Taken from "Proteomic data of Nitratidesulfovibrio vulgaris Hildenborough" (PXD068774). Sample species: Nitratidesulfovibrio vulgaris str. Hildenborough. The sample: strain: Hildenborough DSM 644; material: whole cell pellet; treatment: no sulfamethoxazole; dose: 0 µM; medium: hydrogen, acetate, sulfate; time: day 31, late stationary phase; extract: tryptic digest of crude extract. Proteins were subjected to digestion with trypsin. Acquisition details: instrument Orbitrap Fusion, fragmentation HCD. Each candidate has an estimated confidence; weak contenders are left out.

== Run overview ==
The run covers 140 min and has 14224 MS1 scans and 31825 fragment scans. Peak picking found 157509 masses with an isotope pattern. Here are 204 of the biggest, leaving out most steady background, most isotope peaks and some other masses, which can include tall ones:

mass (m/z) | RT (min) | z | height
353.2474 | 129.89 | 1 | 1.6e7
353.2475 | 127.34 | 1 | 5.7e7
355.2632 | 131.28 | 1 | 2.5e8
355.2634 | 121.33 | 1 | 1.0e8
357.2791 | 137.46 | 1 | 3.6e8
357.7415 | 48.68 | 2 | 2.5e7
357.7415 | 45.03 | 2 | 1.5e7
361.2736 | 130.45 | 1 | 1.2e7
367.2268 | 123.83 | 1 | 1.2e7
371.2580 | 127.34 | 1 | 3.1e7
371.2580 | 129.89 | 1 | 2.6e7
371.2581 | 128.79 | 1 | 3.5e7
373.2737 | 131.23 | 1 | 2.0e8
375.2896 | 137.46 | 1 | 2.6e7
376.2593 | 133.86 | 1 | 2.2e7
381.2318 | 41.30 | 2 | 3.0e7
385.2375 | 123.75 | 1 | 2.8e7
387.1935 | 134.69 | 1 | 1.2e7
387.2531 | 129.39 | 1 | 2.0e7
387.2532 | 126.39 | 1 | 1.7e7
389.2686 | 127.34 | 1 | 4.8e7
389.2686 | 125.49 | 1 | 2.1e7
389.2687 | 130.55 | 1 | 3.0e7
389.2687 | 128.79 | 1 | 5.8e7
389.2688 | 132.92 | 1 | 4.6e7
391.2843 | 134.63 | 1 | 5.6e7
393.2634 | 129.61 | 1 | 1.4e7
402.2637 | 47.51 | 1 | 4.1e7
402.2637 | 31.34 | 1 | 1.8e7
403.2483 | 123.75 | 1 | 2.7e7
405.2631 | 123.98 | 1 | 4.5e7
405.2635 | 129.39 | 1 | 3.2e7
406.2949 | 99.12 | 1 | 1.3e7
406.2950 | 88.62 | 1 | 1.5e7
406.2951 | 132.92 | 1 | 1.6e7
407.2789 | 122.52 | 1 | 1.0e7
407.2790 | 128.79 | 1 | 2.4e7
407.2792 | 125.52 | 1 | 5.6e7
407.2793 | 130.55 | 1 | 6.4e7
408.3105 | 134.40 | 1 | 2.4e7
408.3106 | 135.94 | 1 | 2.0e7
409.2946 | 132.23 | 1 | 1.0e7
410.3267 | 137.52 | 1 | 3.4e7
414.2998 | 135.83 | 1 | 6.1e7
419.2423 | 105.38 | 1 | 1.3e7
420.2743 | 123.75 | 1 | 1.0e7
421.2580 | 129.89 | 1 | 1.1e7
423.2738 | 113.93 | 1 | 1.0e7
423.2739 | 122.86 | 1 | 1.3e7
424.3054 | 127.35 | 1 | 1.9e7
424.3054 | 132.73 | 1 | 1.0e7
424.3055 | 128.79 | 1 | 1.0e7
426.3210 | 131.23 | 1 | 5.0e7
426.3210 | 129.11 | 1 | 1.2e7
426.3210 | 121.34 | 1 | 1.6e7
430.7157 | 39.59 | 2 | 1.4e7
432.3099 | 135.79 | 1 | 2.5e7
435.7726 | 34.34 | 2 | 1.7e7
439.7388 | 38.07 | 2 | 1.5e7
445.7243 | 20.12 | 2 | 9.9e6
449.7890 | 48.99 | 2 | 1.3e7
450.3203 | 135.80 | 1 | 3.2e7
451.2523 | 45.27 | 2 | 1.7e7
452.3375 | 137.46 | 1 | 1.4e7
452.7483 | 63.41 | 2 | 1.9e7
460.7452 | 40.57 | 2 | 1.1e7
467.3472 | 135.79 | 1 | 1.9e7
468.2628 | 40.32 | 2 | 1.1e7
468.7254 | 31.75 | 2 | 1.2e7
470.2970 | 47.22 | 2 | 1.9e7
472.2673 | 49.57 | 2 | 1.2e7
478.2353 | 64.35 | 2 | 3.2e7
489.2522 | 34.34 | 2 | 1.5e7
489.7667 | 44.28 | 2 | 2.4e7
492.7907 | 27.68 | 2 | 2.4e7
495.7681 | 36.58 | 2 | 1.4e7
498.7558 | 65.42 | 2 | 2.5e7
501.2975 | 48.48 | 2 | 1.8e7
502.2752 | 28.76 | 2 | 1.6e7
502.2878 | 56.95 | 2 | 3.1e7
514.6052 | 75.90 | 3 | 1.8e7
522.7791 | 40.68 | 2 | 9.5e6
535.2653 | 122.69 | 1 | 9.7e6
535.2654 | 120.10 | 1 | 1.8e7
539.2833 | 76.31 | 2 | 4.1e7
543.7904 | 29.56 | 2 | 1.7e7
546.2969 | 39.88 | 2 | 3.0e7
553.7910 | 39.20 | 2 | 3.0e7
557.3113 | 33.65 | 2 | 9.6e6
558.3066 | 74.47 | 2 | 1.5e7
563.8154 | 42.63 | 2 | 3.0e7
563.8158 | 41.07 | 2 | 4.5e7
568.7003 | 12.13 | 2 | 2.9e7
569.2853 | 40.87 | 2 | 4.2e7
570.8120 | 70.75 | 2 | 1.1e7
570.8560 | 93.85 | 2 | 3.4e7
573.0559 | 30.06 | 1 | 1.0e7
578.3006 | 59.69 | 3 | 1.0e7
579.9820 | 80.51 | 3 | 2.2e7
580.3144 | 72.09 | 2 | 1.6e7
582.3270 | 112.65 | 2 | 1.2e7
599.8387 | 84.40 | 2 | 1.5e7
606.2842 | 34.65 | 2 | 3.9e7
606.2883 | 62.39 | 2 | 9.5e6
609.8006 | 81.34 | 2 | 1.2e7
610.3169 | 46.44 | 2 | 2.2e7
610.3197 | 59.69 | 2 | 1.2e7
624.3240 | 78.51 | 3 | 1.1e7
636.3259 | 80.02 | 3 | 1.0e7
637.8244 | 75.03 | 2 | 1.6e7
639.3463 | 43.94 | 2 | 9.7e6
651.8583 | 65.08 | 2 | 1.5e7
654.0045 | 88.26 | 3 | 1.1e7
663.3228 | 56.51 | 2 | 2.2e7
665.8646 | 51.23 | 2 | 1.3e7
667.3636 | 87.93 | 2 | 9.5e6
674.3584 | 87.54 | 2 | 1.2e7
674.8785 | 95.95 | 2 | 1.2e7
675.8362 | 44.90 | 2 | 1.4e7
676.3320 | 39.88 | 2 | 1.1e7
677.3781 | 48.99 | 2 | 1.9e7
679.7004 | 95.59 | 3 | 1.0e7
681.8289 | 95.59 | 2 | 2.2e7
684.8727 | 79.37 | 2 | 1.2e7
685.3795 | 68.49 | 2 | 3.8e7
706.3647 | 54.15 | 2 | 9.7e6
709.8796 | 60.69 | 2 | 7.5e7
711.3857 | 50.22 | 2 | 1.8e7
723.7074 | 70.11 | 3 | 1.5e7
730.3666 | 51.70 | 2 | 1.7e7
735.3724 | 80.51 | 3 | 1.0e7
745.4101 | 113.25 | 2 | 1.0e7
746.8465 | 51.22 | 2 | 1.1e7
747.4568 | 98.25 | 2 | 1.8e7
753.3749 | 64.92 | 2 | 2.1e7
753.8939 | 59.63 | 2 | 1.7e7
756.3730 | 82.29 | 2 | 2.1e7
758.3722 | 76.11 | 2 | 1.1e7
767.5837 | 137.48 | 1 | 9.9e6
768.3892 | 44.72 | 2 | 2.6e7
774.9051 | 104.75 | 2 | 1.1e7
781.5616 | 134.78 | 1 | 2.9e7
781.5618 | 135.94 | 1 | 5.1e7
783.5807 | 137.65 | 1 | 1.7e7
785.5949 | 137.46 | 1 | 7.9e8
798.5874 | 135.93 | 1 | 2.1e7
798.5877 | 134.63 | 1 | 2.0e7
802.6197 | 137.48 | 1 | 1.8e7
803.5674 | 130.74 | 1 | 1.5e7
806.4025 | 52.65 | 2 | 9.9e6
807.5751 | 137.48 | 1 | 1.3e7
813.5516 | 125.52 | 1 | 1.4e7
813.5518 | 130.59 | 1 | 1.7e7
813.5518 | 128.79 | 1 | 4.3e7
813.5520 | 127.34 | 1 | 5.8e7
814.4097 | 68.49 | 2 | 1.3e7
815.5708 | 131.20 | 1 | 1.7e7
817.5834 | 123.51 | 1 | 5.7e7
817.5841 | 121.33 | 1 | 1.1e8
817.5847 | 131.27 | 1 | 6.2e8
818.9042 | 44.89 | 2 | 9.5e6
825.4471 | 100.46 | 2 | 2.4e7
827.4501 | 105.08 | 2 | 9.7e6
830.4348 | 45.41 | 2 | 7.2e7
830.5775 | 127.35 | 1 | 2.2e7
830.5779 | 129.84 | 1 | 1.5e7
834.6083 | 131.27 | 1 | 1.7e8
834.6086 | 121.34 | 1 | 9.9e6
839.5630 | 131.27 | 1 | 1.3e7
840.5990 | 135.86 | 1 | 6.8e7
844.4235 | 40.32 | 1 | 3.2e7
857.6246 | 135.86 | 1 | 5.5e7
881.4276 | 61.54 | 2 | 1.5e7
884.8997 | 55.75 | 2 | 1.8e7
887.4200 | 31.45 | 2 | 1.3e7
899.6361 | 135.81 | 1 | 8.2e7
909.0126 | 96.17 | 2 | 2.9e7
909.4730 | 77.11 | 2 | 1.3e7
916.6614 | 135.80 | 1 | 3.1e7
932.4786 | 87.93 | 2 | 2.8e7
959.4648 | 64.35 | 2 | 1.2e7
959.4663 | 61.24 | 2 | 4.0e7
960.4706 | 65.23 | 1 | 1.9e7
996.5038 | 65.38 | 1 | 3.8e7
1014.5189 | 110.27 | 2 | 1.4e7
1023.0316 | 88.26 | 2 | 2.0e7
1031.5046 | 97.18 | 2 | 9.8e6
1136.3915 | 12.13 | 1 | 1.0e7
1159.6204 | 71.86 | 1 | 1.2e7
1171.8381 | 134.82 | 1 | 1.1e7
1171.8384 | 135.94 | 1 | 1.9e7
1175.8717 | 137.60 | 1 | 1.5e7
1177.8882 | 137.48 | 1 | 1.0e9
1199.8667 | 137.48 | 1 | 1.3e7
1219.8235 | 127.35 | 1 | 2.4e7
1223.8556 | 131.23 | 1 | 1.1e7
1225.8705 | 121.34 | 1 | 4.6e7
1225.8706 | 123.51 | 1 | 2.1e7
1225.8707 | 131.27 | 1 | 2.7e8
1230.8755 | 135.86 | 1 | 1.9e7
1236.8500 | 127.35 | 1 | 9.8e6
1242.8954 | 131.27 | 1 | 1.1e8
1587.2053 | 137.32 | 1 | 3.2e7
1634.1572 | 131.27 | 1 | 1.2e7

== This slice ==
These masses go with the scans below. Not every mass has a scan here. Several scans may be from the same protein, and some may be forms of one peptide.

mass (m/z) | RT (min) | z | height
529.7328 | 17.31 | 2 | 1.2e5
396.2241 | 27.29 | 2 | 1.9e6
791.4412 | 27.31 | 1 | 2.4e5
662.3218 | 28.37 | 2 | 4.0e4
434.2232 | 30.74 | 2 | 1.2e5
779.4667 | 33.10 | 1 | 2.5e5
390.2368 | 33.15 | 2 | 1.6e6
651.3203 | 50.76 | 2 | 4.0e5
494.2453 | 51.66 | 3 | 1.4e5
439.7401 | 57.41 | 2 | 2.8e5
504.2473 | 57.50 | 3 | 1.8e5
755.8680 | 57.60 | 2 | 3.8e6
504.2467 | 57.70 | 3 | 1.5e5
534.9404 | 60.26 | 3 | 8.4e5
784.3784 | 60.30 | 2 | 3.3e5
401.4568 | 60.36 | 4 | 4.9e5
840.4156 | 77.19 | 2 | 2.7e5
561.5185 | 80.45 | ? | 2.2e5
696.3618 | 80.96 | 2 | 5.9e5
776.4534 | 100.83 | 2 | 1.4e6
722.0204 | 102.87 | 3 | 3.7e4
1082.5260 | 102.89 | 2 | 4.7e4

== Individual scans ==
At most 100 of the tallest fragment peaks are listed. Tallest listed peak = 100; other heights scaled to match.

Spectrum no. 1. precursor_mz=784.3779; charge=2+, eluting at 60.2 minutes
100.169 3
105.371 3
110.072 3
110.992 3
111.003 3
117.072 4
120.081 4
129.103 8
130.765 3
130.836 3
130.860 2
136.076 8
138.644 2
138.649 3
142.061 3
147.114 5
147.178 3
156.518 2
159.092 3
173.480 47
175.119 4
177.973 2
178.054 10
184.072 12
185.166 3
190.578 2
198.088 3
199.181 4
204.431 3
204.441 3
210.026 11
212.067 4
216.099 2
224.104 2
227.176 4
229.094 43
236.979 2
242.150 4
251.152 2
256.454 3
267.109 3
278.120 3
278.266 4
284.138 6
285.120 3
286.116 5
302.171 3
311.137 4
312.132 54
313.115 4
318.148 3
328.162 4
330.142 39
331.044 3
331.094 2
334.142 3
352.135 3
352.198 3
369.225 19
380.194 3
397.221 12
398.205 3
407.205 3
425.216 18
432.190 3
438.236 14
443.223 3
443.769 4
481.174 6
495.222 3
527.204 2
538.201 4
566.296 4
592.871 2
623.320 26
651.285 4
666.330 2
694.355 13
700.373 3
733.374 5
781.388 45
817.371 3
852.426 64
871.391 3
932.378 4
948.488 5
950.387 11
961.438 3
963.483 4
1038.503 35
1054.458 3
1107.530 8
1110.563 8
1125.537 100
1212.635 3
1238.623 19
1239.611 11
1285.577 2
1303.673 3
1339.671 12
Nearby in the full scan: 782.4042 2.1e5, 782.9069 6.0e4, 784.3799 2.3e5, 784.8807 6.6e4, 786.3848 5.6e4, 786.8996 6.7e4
Peptide candidates: {"[Carbamidomethyl]-GNTISWASAGQSGFK": 0.70}
Protein: Small ribosomal subunit protein uS11 (rpsK, Q72CF6), if the peptide is right
Annotated peaks: 120.081 is Imm-F; 129.103 is y1-H2O+; 147.114 is y1+; 159.092 is Imm-W; 198.088 is int(NT-H2O); 212.067 is b2-NH3+; 216.099 is int(NT); 229.094 is b2+; 302.171 is int(TIS); 312.132 is b3-H2O+; 313.115 is b3-NH3+; 330.142 is b3+; 425.216 is b4-H2O+; 432.190 is int(SWAS); 438.236 is y4+; 443.223 is b4+; 566.296 is y5+; 623.320 is y6+; 694.355 is y7+; 781.388 is y8+; 852.426 is y9+; 1038.503 is y10+; 1107.530 is y11-H2O+; 1125.537 is y11+; 1238.623 is y12+; 1339.671 is y13+

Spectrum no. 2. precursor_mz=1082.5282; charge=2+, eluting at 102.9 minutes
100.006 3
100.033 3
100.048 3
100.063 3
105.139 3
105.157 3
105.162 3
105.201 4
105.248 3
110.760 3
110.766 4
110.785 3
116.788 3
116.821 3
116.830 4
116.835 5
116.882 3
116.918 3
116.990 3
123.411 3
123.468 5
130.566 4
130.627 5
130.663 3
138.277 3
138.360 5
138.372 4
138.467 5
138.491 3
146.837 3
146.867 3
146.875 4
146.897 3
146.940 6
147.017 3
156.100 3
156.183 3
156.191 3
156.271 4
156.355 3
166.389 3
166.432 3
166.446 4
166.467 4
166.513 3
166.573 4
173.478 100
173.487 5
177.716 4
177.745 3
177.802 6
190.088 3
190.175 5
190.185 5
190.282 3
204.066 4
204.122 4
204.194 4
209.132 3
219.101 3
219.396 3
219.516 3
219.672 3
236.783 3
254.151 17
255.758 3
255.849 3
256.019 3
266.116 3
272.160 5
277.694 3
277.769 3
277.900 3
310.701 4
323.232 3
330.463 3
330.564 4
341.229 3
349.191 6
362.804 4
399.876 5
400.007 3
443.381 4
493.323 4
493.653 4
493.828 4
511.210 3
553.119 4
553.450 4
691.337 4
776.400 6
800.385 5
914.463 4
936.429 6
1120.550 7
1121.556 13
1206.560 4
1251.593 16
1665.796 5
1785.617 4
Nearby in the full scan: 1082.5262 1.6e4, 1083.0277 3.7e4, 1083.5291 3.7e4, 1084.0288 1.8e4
Peptide candidates: {"GTILDGDQIMALC[Carbamidomethyl]AQDLMAK": 0.90}
Protein: Phosphoglucosamine mutase (glmM, Q72CK1)
Annotated peaks: 254.151 is b3-H2O+; 272.160 is b3+; 349.191 is y3+; 776.400 is y7+; 800.385 is b8+; 936.429 is y8+; 1120.550 is y10+; 1251.593 is y11+

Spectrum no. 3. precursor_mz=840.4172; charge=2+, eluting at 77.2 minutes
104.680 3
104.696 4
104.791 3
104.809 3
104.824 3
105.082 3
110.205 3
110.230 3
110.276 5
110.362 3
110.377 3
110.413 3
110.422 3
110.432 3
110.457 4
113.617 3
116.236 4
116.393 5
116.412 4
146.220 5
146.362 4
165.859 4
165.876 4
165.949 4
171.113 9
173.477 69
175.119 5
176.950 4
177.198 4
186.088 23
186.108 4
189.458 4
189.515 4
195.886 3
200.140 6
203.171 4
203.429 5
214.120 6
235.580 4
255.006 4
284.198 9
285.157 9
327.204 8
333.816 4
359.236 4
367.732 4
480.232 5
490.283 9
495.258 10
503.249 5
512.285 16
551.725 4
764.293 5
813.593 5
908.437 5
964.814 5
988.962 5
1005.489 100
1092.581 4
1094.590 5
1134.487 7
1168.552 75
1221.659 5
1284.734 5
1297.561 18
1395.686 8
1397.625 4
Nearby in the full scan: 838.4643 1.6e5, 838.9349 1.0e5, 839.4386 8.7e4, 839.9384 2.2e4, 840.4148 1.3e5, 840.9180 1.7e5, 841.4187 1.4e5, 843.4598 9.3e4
Peptide candidates: {"GQVNIYPMTADMALR": 0.99}
Protein: Phosphoglucosamine mutase (glmM, Q72CK1)
Annotated peaks: 175.119 is y1+; 186.088 is b2+; 214.120 is int(VN); 285.157 is b3+; 327.204 is int(VNI); 490.283 is y4+; 495.258 is b5-NH3+; 503.249 is y9++; 512.285 is b5+; 908.437 is y8+; 1005.489 is y9+; 1168.552 is y10+; 1395.686 is y12+

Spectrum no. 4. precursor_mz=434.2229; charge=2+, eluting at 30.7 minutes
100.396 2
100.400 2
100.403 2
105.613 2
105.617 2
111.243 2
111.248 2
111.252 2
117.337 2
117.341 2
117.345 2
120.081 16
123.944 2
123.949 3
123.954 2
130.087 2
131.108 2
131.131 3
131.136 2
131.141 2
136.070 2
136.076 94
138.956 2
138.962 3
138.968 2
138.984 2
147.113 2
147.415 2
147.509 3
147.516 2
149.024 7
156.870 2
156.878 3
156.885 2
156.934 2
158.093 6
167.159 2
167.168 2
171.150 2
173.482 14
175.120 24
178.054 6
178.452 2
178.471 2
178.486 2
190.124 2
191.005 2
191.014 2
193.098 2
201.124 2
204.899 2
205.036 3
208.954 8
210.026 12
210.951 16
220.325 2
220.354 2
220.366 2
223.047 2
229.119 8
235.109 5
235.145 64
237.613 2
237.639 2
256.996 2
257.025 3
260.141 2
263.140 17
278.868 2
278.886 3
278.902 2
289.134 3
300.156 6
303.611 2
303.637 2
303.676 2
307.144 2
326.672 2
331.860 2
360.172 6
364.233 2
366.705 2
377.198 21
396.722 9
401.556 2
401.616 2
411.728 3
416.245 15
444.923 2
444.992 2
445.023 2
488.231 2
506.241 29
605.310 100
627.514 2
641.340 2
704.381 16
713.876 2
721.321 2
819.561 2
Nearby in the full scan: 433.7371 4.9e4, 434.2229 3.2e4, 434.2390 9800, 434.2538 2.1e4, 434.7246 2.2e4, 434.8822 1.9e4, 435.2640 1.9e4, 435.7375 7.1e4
Peptide candidates: {"YVVEAMR": 0.99}
Protein: Phosphoglucosamine mutase (glmM, Q72CK1)
Annotated peaks: 136.076 is Imm-Y; 158.093 is y1-NH3+; 175.120 is y1+; 201.124 is int(VE-CO); 229.119 is int(VE); 235.145 is a2+; 263.140 is b2+; 289.134 is y2-NH3+; 300.156 is int(VEA); 360.172 is y3-NH3+; 377.198 is y3+; 488.231 is y4-H2O+; 506.241 is y4+; 605.310 is y5+; 704.381 is y6+

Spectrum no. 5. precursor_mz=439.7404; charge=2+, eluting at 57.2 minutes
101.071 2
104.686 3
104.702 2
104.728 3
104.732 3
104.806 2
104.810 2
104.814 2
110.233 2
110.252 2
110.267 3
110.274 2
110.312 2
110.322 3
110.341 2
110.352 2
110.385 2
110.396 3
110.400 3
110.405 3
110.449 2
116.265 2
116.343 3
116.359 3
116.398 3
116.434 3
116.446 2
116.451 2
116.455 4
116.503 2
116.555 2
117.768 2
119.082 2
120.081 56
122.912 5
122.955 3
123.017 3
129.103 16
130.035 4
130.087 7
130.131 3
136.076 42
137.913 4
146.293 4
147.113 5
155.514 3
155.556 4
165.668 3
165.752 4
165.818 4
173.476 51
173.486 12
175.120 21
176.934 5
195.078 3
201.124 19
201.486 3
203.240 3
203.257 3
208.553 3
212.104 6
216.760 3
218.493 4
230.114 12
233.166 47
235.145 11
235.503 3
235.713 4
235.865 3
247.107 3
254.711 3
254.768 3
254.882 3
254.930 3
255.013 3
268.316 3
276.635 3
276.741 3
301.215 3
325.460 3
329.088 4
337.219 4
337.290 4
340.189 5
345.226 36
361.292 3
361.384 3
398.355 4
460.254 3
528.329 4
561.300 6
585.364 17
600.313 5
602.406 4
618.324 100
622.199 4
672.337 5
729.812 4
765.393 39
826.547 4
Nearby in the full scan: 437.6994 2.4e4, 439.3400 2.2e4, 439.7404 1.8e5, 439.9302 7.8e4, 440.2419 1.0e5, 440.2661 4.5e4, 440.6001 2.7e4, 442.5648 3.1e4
Peptide candidates: {"LFGTDGLR": 0.99}
Protein: Phosphoglucosamine mutase (glmM, Q72CK1)
Annotated peaks: 120.081 is Imm-F; 175.120 is y1+; 233.166 is a2+; 345.226 is y3+; 460.254 is y4+; 561.300 is y5+; 600.313 is y6-H2O+; 618.324 is y6+; 765.393 is y7+

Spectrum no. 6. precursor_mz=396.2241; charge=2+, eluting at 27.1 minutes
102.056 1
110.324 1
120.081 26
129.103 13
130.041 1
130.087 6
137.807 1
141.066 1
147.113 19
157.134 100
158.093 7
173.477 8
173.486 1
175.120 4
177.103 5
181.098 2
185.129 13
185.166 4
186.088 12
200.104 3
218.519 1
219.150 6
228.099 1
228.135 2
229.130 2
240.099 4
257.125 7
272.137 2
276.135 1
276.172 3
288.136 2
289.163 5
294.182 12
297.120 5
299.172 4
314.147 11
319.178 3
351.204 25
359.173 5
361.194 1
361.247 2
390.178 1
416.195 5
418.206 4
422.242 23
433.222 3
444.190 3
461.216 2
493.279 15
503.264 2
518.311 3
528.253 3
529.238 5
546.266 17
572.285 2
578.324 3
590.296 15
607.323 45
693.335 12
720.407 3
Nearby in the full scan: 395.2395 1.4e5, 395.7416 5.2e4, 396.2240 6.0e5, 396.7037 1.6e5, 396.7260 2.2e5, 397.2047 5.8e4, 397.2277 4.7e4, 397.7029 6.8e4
Peptide candidates: {"AINAAGFK": 0.99}
Protein: Small ribosomal subunit protein uS11 (rpsK, Q72CF6)
Annotated peaks: 120.081 is Imm-F; 129.103 is y1-H2O+; 130.087 is y1-NH3+; 147.113 is y1+; 157.134 is a2+; 158.093 is int(NA-CO); 185.129 is b2+; 186.088 is int(NA); 200.104 is int(AAG); 228.135 is int(IN); 257.125 is int(NAA); 276.135 is int(AGF); 276.172 is y2-H2O+; 294.182 is y2+; 299.172 is b3+; 314.147 is int(NAAG); 351.204 is y3+; 422.242 is y4+; 493.279 is y5+; 590.296 is y6-NH3+; 607.323 is y6+; 720.407 is y7+

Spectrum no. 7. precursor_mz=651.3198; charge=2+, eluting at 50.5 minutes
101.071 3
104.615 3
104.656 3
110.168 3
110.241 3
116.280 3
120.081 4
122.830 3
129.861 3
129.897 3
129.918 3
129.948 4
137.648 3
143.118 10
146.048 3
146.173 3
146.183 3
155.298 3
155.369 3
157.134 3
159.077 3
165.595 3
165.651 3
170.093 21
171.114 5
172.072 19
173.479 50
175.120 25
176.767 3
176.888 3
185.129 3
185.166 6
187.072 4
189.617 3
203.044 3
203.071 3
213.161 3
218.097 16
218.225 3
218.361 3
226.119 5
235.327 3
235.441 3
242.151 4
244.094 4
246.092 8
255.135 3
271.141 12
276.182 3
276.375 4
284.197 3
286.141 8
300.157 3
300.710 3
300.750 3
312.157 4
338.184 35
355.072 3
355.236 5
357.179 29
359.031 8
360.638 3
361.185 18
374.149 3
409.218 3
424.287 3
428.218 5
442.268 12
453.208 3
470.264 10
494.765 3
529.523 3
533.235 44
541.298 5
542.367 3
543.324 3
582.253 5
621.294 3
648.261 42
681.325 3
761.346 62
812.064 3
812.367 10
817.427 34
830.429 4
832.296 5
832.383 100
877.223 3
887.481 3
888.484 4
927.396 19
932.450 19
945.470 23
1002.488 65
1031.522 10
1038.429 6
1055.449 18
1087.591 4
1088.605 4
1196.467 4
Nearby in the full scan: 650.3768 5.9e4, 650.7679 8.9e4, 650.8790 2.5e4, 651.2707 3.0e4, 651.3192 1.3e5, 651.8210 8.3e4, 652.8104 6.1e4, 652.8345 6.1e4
Peptide candidates: {"ADIGLALDGDADR": 0.99}
Protein: Phosphoglucosamine mutase (glmM, Q72CK1)
Annotated peaks: 143.118 is int(IG-CO); 157.134 is int(LA-CO); 159.077 is a2+; 171.114 is int(IG); 175.120 is y1+; 185.129 is int(LA); 187.072 is b2+; 242.151 is int(GLA); 244.094 is int(GDA); 284.197 is int(IGL); 286.141 is int(DIG); 300.157 is b3+; 355.236 is int(IGLA); 357.179 is b4+; 361.185 is y3+; 442.268 is a5+; 470.264 is b5+; 533.235 is y5+; 541.298 is b6+; 648.261 is y6+; 761.346 is y7+; 832.383 is y8+; 945.470 is y9+; 1002.488 is y10+
Likely interfering peptide: GNVVDPTEMIAR, 2+, precursor 651.33. Ions: 172.072 is b2+; 271.141 is b3+; 817.427 is y7+; 932.450 is y8+; 1031.522 is y9+

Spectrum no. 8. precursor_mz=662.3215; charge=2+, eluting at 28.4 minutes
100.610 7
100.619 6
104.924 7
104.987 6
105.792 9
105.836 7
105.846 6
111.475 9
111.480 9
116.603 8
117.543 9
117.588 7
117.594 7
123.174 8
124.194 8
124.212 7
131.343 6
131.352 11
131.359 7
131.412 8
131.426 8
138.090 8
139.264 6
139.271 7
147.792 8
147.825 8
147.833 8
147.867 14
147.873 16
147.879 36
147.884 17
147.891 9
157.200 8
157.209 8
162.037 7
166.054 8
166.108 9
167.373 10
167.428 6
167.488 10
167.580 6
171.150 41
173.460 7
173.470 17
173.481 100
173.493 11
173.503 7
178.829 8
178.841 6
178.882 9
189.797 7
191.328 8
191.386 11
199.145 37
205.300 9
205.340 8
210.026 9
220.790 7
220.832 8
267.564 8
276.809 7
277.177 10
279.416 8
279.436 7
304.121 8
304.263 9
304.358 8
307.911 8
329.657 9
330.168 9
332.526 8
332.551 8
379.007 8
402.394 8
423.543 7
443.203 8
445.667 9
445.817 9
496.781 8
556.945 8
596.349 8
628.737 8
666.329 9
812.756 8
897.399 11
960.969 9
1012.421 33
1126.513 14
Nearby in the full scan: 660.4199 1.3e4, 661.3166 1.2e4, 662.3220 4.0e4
Peptide candidates: {"VVIDC[Carbamidomethyl]ANGANYK": 0.90}
Protein: Phosphoglucosamine mutase (glmM, Q72CK1)
Annotated peaks: 171.150 is a2+; 199.145 is b2+; 666.329 is y6+; 897.399 is y8+; 1012.421 is y9+

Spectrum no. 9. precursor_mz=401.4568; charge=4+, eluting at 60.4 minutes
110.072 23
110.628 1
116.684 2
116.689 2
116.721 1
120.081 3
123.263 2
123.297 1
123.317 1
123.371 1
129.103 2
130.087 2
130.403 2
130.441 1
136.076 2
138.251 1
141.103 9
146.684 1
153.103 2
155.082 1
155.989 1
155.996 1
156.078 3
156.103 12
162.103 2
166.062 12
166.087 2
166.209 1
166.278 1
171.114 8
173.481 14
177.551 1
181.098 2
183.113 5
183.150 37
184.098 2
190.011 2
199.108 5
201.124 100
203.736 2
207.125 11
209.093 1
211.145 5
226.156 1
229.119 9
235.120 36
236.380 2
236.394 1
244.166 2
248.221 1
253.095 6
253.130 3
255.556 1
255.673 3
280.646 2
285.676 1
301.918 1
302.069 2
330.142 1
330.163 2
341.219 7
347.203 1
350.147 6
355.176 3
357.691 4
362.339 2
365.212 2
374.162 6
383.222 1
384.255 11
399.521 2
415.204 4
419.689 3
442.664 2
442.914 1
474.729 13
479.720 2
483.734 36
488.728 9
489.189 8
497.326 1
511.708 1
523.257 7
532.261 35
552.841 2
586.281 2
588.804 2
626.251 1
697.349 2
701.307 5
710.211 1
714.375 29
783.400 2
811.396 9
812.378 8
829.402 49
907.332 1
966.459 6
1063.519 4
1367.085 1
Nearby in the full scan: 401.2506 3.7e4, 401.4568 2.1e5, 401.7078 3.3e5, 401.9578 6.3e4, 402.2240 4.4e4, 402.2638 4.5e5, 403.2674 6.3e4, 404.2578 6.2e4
Peptide candidates: {"DITPIPHN[Deamidated]GC[Carbamidomethyl]RPPK": 0.99}
Protein: Small ribosomal subunit protein uS11 (rpsK, Q72CF6)
Annotated peaks: 110.072 is Imm-H; 129.103 is y1-H2O+; 130.087 is y1-NH3+; 171.114 is y3++; 181.098 is int(TP-H2O); 183.150 is int(PI-CO); 199.108 is int(TP); 201.124 is a2+; 207.125 is int(PH-CO); 211.145 is int(PI); 226.156 is y2-H2O+; 229.119 is b2+; 235.120 is int(PH); 244.166 is y2+; 253.095 is int(HN[Deamidated]); 330.163 is b3+; 341.219 is y3+; 350.147 is int(PHN[Deamidated]); 355.176 is y9+++; 357.691 is y6++; 374.162 is int(GC[Carbamidomethyl]R); 415.204 is y7++; 483.734 is y8++; 489.189 is int(N[Deamidated]GC[Carbamidomethyl]R); 497.326 is y4+; 532.261 is y9++; 588.804 is y10++; 697.349 is y6-NH3+; 714.375 is y6+; 812.378 is y7-NH3+; 829.402 is y7+; 966.459 is y8+; 1063.519 is y9+

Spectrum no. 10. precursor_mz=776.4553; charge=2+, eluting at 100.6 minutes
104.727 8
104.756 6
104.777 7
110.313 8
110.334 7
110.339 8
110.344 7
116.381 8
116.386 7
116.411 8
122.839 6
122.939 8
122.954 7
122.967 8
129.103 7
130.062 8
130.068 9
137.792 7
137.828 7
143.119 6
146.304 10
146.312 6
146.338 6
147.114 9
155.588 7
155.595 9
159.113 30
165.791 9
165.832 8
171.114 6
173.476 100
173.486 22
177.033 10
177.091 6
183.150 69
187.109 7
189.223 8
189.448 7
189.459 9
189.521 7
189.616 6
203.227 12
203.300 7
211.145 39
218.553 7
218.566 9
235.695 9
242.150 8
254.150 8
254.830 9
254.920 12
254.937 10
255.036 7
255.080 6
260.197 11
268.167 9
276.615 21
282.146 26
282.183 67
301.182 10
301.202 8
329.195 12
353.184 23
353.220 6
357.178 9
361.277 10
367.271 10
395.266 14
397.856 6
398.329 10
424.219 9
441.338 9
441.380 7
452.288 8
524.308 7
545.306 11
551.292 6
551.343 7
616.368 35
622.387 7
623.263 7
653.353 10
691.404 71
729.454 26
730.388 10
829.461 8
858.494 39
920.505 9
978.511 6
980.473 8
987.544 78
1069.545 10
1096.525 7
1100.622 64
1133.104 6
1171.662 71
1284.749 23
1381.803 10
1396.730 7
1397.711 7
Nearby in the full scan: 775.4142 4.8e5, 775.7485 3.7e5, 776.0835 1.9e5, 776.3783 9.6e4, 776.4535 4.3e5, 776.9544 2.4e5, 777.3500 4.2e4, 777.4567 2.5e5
Peptide candidates: {"VAPLALEELGAEVIK": 0.99}
Protein: Phosphoglucosamine mutase (glmM, Q72CK1)
Annotated peaks: 129.103 is y1-H2O+; 143.119 is a2+; 147.114 is y1+; 171.114 is b2+; 242.150 is int(LGA); 260.197 is y2+; 268.167 is b3+; 282.183 is int(APL); 353.220 is int(APLA); 357.178 is int(GAEV); 395.266 is int(PLAL); 452.288 is b5+; 524.308 is int(PLALE); 616.368 is y6+; 653.353 is int(PLALEE); 691.404 is y13++; 729.454 is y7+; 858.494 is y8+; 987.544 is y9+; 1100.622 is y10+; 1171.662 is y11+; 1284.749 is y12+; 1381.803 is y13+

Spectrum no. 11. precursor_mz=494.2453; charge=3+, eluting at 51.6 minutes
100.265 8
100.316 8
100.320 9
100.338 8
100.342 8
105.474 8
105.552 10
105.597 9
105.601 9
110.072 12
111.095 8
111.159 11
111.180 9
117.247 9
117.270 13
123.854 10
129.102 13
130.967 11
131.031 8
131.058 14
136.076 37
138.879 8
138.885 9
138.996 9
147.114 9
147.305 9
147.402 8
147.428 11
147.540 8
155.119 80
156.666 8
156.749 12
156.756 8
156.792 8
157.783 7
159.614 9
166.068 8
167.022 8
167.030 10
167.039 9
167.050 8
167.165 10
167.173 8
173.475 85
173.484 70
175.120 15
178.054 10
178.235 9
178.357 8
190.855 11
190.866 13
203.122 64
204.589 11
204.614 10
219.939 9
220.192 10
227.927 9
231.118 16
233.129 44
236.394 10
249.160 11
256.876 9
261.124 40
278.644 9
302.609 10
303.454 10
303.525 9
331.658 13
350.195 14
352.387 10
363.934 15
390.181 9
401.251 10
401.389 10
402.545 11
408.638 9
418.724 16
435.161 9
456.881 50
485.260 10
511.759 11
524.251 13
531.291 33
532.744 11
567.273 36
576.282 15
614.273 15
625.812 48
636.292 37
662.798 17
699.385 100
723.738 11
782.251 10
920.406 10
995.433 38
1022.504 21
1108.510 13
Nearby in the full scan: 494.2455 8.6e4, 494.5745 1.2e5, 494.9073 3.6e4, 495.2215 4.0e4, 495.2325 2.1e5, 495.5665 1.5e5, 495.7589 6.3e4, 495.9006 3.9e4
Peptide candidates: {"VMVEGEHPEQVAR": 0.99}
Protein: Phosphoglucosamine mutase (glmM, Q72CK1)
Annotated peaks: 110.072 is Imm-H; 175.120 is y1+; 203.122 is a2+; 231.118 is b2+; 350.195 is y6++; 418.724 is y7++; 511.759 is y9++; 567.273 is y10-H2O++; 576.282 is y10++; 625.812 is y11++; 699.385 is y6+; 1022.504 is y9+

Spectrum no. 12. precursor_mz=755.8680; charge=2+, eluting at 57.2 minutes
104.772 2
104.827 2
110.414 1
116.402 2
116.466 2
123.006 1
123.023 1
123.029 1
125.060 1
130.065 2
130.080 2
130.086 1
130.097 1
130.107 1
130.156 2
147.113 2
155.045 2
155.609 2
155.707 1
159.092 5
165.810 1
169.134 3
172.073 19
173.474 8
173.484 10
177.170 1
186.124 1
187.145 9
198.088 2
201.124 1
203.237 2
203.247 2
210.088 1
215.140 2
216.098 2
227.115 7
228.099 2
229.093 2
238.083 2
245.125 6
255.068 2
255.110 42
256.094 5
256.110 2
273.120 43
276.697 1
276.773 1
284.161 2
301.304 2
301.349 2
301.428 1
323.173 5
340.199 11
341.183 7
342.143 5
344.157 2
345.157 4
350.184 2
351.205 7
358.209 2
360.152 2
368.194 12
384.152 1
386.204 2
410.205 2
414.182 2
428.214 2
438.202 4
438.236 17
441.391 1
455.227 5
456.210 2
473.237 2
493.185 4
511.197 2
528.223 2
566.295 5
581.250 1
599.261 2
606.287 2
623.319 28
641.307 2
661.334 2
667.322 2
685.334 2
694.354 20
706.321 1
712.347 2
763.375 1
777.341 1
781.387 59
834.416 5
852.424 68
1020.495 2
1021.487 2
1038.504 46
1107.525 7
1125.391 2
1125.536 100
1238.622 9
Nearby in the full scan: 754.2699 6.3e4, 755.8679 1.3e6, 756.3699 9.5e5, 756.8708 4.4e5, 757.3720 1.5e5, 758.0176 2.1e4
Peptide candidates: {"GNTISWASAGQSGFK": 0.99}
Protein: Small ribosomal subunit protein uS11 (rpsK, Q72CF6)
Annotated peaks: 130.086 is y1-NH3+; 147.113 is y1+; 155.045 is b2-NH3+; 159.092 is Imm-W; 172.073 is b2+; 187.145 is int(TI-CO); 198.088 is int(NT-H2O); 201.124 is int(IS); 215.140 is int(TI); 216.098 is int(NT); 245.125 is a3+; 255.110 is b3-H2O+; 256.094 is b3-NH3+; 273.120 is b3+; 344.157 is int(SAGQ); 345.157 is int(SWA); 351.205 is y3+; 358.209 is a4+; 368.194 is b4-H2O+; 386.204 is b4+; 438.236 is y4+; 455.227 is b5-H2O+; 456.210 is b5-NH3+; 473.237 is b5+; 566.295 is y5+; 606.287 is y6-NH3+; 623.319 is y6+; 641.307 is b6-H2O+; 661.334 is y13-H2O++; 694.354 is y7+; 712.347 is b7-H2O+; 763.375 is y8-H2O+; 781.387 is y8+; 834.416 is y9-H2O+; 852.424 is y9+; 1020.495 is y10-H2O+; 1021.487 is y10-NH3+; 1038.504 is y10+; 1107.525 is y11-H2O+; 1125.536 is y11+; 1238.622 is y12+

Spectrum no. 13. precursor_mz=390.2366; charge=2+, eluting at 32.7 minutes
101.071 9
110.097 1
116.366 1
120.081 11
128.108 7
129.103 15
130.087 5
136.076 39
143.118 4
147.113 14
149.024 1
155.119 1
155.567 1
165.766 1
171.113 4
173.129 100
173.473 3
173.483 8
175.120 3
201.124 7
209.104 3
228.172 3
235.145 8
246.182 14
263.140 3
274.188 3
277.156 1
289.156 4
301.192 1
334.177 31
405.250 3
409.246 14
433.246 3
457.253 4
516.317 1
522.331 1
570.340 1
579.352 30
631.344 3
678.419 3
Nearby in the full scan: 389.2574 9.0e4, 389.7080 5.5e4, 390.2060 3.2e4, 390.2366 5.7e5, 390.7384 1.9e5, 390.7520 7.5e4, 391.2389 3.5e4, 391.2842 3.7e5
Peptide candidates: {"TVGIYVK": 0.99}
Protein: Small ribosomal subunit protein uS11 (rpsK, Q72CF6)
Annotated peaks: 129.103 is y1-H2O+; 130.087 is y1-NH3+; 136.076 is Imm-Y; 143.118 is int(GI-CO); 147.113 is y1+; 171.113 is int(GI); 173.129 is a2+; 201.124 is b2+; 228.172 is y2-H2O+; 235.145 is int(YV-CO); 246.182 is y2+; 263.140 is int(YV); 277.156 is int(IY); 334.177 is int(GIY); 409.246 is y3+; 433.246 is int(VGIY); 522.331 is y4+; 579.352 is y5+; 678.419 is y6+

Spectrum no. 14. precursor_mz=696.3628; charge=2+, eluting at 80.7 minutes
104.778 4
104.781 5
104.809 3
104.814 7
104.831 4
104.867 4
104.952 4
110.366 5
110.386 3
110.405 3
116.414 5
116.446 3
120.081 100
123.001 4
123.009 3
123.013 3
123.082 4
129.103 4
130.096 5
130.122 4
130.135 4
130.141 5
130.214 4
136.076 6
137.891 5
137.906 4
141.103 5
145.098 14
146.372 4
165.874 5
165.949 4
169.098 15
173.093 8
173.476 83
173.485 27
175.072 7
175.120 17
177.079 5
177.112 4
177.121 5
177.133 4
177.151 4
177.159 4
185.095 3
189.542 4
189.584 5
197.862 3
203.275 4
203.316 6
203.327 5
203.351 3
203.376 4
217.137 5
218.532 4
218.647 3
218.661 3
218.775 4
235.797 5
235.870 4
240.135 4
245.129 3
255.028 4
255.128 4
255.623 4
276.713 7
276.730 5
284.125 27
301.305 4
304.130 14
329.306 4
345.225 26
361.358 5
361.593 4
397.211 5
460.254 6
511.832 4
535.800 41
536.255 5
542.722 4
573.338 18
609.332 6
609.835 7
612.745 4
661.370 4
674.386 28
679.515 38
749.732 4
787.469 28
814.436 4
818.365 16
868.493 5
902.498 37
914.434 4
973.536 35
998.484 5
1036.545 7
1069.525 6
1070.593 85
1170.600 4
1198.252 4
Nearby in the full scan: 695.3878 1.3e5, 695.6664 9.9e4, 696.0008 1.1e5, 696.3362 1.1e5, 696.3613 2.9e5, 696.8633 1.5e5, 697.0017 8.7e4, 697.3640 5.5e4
Peptide candidates: {"SSFPADLTLDGLR": 0.99}
Protein: Phosphoglucosamine mutase (glmM, Q72CK1)
Annotated peaks: 120.081 is Imm-F; 141.103 is int(PA-CO); 169.098 is int(PA); 175.072 is b2+; 175.120 is y1+; 245.129 is int(FP); 284.125 is int(PAD); 304.130 is b3-H2O+; 345.225 is y3+; 397.211 is int(PADL); 460.254 is y4+; 535.800 is y10++; 573.338 is y5+; 609.332 is y11++; 609.835 is y11++ isotope; 674.386 is y6+; 787.469 is y7+; 902.498 is y8+; 973.536 is y9+; 1070.593 is y10+

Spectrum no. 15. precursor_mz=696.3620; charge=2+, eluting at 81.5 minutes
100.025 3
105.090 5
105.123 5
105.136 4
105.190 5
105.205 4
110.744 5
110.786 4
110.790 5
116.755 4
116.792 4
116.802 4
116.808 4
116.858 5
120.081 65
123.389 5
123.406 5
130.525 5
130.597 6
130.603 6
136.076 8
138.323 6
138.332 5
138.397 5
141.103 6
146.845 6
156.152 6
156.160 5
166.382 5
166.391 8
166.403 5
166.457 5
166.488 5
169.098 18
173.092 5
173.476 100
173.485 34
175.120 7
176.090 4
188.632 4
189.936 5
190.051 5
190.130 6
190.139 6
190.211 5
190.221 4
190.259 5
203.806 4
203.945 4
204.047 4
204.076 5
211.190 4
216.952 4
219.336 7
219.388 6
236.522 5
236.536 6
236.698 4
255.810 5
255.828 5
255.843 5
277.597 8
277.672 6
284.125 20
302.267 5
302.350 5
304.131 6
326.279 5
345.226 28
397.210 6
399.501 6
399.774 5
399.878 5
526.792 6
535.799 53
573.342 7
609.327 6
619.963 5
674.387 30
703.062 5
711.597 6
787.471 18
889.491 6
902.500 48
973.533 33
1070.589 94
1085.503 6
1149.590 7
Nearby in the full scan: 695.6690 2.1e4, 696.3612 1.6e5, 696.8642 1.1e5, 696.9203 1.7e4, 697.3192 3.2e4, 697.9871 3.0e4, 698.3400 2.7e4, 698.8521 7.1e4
Same precursor as scan 14. The peaks in common include scan 14's y5+, y6+, y7+, y8+, y9+, y10+, y10++ and y11++.
Peptide candidates: {"SSFPADLTLDGLR": 0.99}
Protein: Phosphoglucosamine mutase (glmM, Q72CK1)
Annotated peaks: 120.081 is Imm-F; 141.103 is int(PA-CO); 169.098 is int(PA); 175.120 is y1+; 284.125 is int(PAD); 304.131 is b3-H2O+; 345.226 is y3+; 397.210 is int(PADL); 526.792 is y10-H2O++; 535.799 is y10++; 573.342 is y5+; 609.327 is y11++; 674.387 is y6+; 787.471 is y7+; 902.500 is y8+; 973.533 is y9+; 1070.589 is y10+

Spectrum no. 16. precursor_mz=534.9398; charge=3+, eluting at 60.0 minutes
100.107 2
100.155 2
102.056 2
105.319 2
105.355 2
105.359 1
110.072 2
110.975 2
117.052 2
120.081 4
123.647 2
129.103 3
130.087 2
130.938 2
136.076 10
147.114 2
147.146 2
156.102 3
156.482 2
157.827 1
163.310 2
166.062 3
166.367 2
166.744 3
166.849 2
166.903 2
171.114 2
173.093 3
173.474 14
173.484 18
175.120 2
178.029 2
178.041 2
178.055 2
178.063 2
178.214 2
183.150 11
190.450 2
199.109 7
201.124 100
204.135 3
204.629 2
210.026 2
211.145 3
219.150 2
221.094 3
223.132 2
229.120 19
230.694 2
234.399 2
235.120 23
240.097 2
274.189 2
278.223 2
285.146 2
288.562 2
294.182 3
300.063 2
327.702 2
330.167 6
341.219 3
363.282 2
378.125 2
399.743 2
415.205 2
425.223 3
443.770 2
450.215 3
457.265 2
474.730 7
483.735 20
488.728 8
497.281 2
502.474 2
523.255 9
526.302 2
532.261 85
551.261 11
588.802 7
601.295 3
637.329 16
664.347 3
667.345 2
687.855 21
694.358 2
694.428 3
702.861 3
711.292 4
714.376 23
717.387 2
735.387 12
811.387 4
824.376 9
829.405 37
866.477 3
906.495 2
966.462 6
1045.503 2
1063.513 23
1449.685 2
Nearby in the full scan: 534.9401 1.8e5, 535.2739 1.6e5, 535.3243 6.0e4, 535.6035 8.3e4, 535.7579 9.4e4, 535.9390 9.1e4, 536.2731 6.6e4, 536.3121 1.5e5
Same neutral mass as scan 9, at another charge and at about the same time. The peaks in common include that scan's y6+, y7+, y7++, y8+, y8++, y9+, y9++ and y10++.
Peptide candidates: {"DITPIPHN[Deamidated]GC[Carbamidomethyl]RPPK": 0.99}
Protein: Small ribosomal subunit protein uS11 (rpsK, Q72CF6)
Annotated peaks: 110.072 is Imm-H; 129.103 is y1-H2O+; 130.087 is y1-NH3+; 147.114 is y1+; 171.114 is y3++; 183.150 is int(PI-CO); 199.109 is int(TP); 201.124 is a2+; 211.145 is int(PI); 229.120 is b2+; 235.120 is int(PH); 330.167 is b3+; 341.219 is y3+; 415.205 is y7++; 425.223 is y11+++; 483.735 is y8++; 532.261 is y9++; 588.802 is y10++; 637.329 is y11++; 687.855 is y12++; 714.376 is y6+; 735.387 is y13-H2O++; 829.405 is y7+; 966.462 is y8+; 1063.513 is y9+

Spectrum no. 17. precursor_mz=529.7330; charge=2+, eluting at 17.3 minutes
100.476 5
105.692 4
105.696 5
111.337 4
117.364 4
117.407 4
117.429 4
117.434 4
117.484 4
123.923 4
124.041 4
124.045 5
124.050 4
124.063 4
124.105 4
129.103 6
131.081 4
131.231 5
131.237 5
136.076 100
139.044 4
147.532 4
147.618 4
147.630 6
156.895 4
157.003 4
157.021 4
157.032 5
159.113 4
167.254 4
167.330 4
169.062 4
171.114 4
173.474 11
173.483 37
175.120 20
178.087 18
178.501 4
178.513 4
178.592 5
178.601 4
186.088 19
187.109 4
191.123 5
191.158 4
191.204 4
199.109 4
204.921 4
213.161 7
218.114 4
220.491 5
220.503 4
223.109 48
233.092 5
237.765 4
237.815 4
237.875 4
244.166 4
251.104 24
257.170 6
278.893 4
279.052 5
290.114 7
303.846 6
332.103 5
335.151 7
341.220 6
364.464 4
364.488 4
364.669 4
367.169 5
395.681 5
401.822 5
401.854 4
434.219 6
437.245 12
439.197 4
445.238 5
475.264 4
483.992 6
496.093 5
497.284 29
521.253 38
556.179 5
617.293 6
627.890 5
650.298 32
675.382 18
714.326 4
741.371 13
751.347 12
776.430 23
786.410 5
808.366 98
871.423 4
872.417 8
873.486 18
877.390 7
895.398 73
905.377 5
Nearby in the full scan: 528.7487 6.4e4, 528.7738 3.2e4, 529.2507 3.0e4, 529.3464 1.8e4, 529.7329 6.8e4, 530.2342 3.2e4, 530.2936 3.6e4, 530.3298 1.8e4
Peptide candidates: {"YSGTESVC[Carbamidomethyl]R": 0.99}
Protein: Phosphoglucosamine mutase (glmM, Q72CK1)
Annotated peaks: 136.076 is Imm-Y; 175.120 is y1+; 223.109 is a2+; 233.092 is b2-H2O+; 251.104 is b2+; 290.114 is b3-H2O+; 335.151 is y2+; 367.169 is y6-H2O++; 395.681 is y7-H2O++; 434.219 is y3+; 439.197 is y8-H2O++; 521.253 is y4+; 650.298 is y5+; 751.347 is y6+; 808.366 is y7+; 877.390 is y8-H2O+; 895.398 is y8+
Likely interfering peptide: SVPTTVTAQR, 2+, precursor 530.29. Ions: 187.109 is b2+; 475.264 is y4+; 675.382 is y6+; 776.430 is y7+; 873.486 is y8+

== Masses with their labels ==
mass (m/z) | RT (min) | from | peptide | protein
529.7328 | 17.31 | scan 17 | YSGTESVC[Carbamidomethyl]R | glmM
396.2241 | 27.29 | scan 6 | AINAAGFK | rpsK
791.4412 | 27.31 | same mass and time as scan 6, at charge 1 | AINAAGFK | rpsK
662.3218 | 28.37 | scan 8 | VVIDC[Carbamidomethyl]ANGANYK | glmM
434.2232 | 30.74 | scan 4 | YVVEAMR | glmM
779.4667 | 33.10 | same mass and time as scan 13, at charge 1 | TVGIYVK | rpsK
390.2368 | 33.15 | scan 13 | TVGIYVK | rpsK
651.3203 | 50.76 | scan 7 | ADIGLALDGDADR | glmM
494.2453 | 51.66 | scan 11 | VMVEGEHPEQVAR | glmM
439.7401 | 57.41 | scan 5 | LFGTDGLR | glmM
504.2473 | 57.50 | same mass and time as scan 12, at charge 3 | GNTISWASAGQSGFK | rpsK
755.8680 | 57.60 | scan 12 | GNTISWASAGQSGFK | rpsK
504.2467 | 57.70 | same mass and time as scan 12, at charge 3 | GNTISWASAGQSGFK | rpsK
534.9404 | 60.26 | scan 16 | DITPIPHN[Deamidated]GC[Carbamidomethyl]RPPK | rpsK
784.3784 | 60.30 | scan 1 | [Carbamidomethyl]-GNTISWASAGQSGFK (uncertain) | rpsK, if the peptide is right
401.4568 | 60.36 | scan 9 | DITPIPHN[Deamidated]GC[Carbamidomethyl]RPPK | rpsK
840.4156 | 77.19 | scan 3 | GQVNIYPMTADMALR | glmM
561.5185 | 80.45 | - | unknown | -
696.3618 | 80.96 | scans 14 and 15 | SSFPADLTLDGLR | glmM
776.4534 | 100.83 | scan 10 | VAPLALEELGAEVIK | glmM
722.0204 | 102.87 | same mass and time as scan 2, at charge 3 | GTILDGDQIMALC[Carbamidomethyl]AQDLMAK | glmM
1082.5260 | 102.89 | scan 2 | GTILDGDQIMALC[Carbamidomethyl]AQDLMAK | glmM

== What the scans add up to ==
- Scans 2, 3, 4, 5, 7, 8, 10, 11, 14, 15 and 17: 10 peptides of Phosphoglucosamine mutase (glmM, Q72CK1). These scans cover residues 5-27, 167-206, 237-249, 257-276, 314-320 and 415-436 of its 450 residues.
- Scans 6, 9, 12, 13 and 16: 4 peptides of Small ribosomal subunit protein uS11 (rpsK, Q72CF6). These scans cover residues 39-53, 81-87, 99-106 and 112-125 of its 129 residues. Scan 1 may belong here too.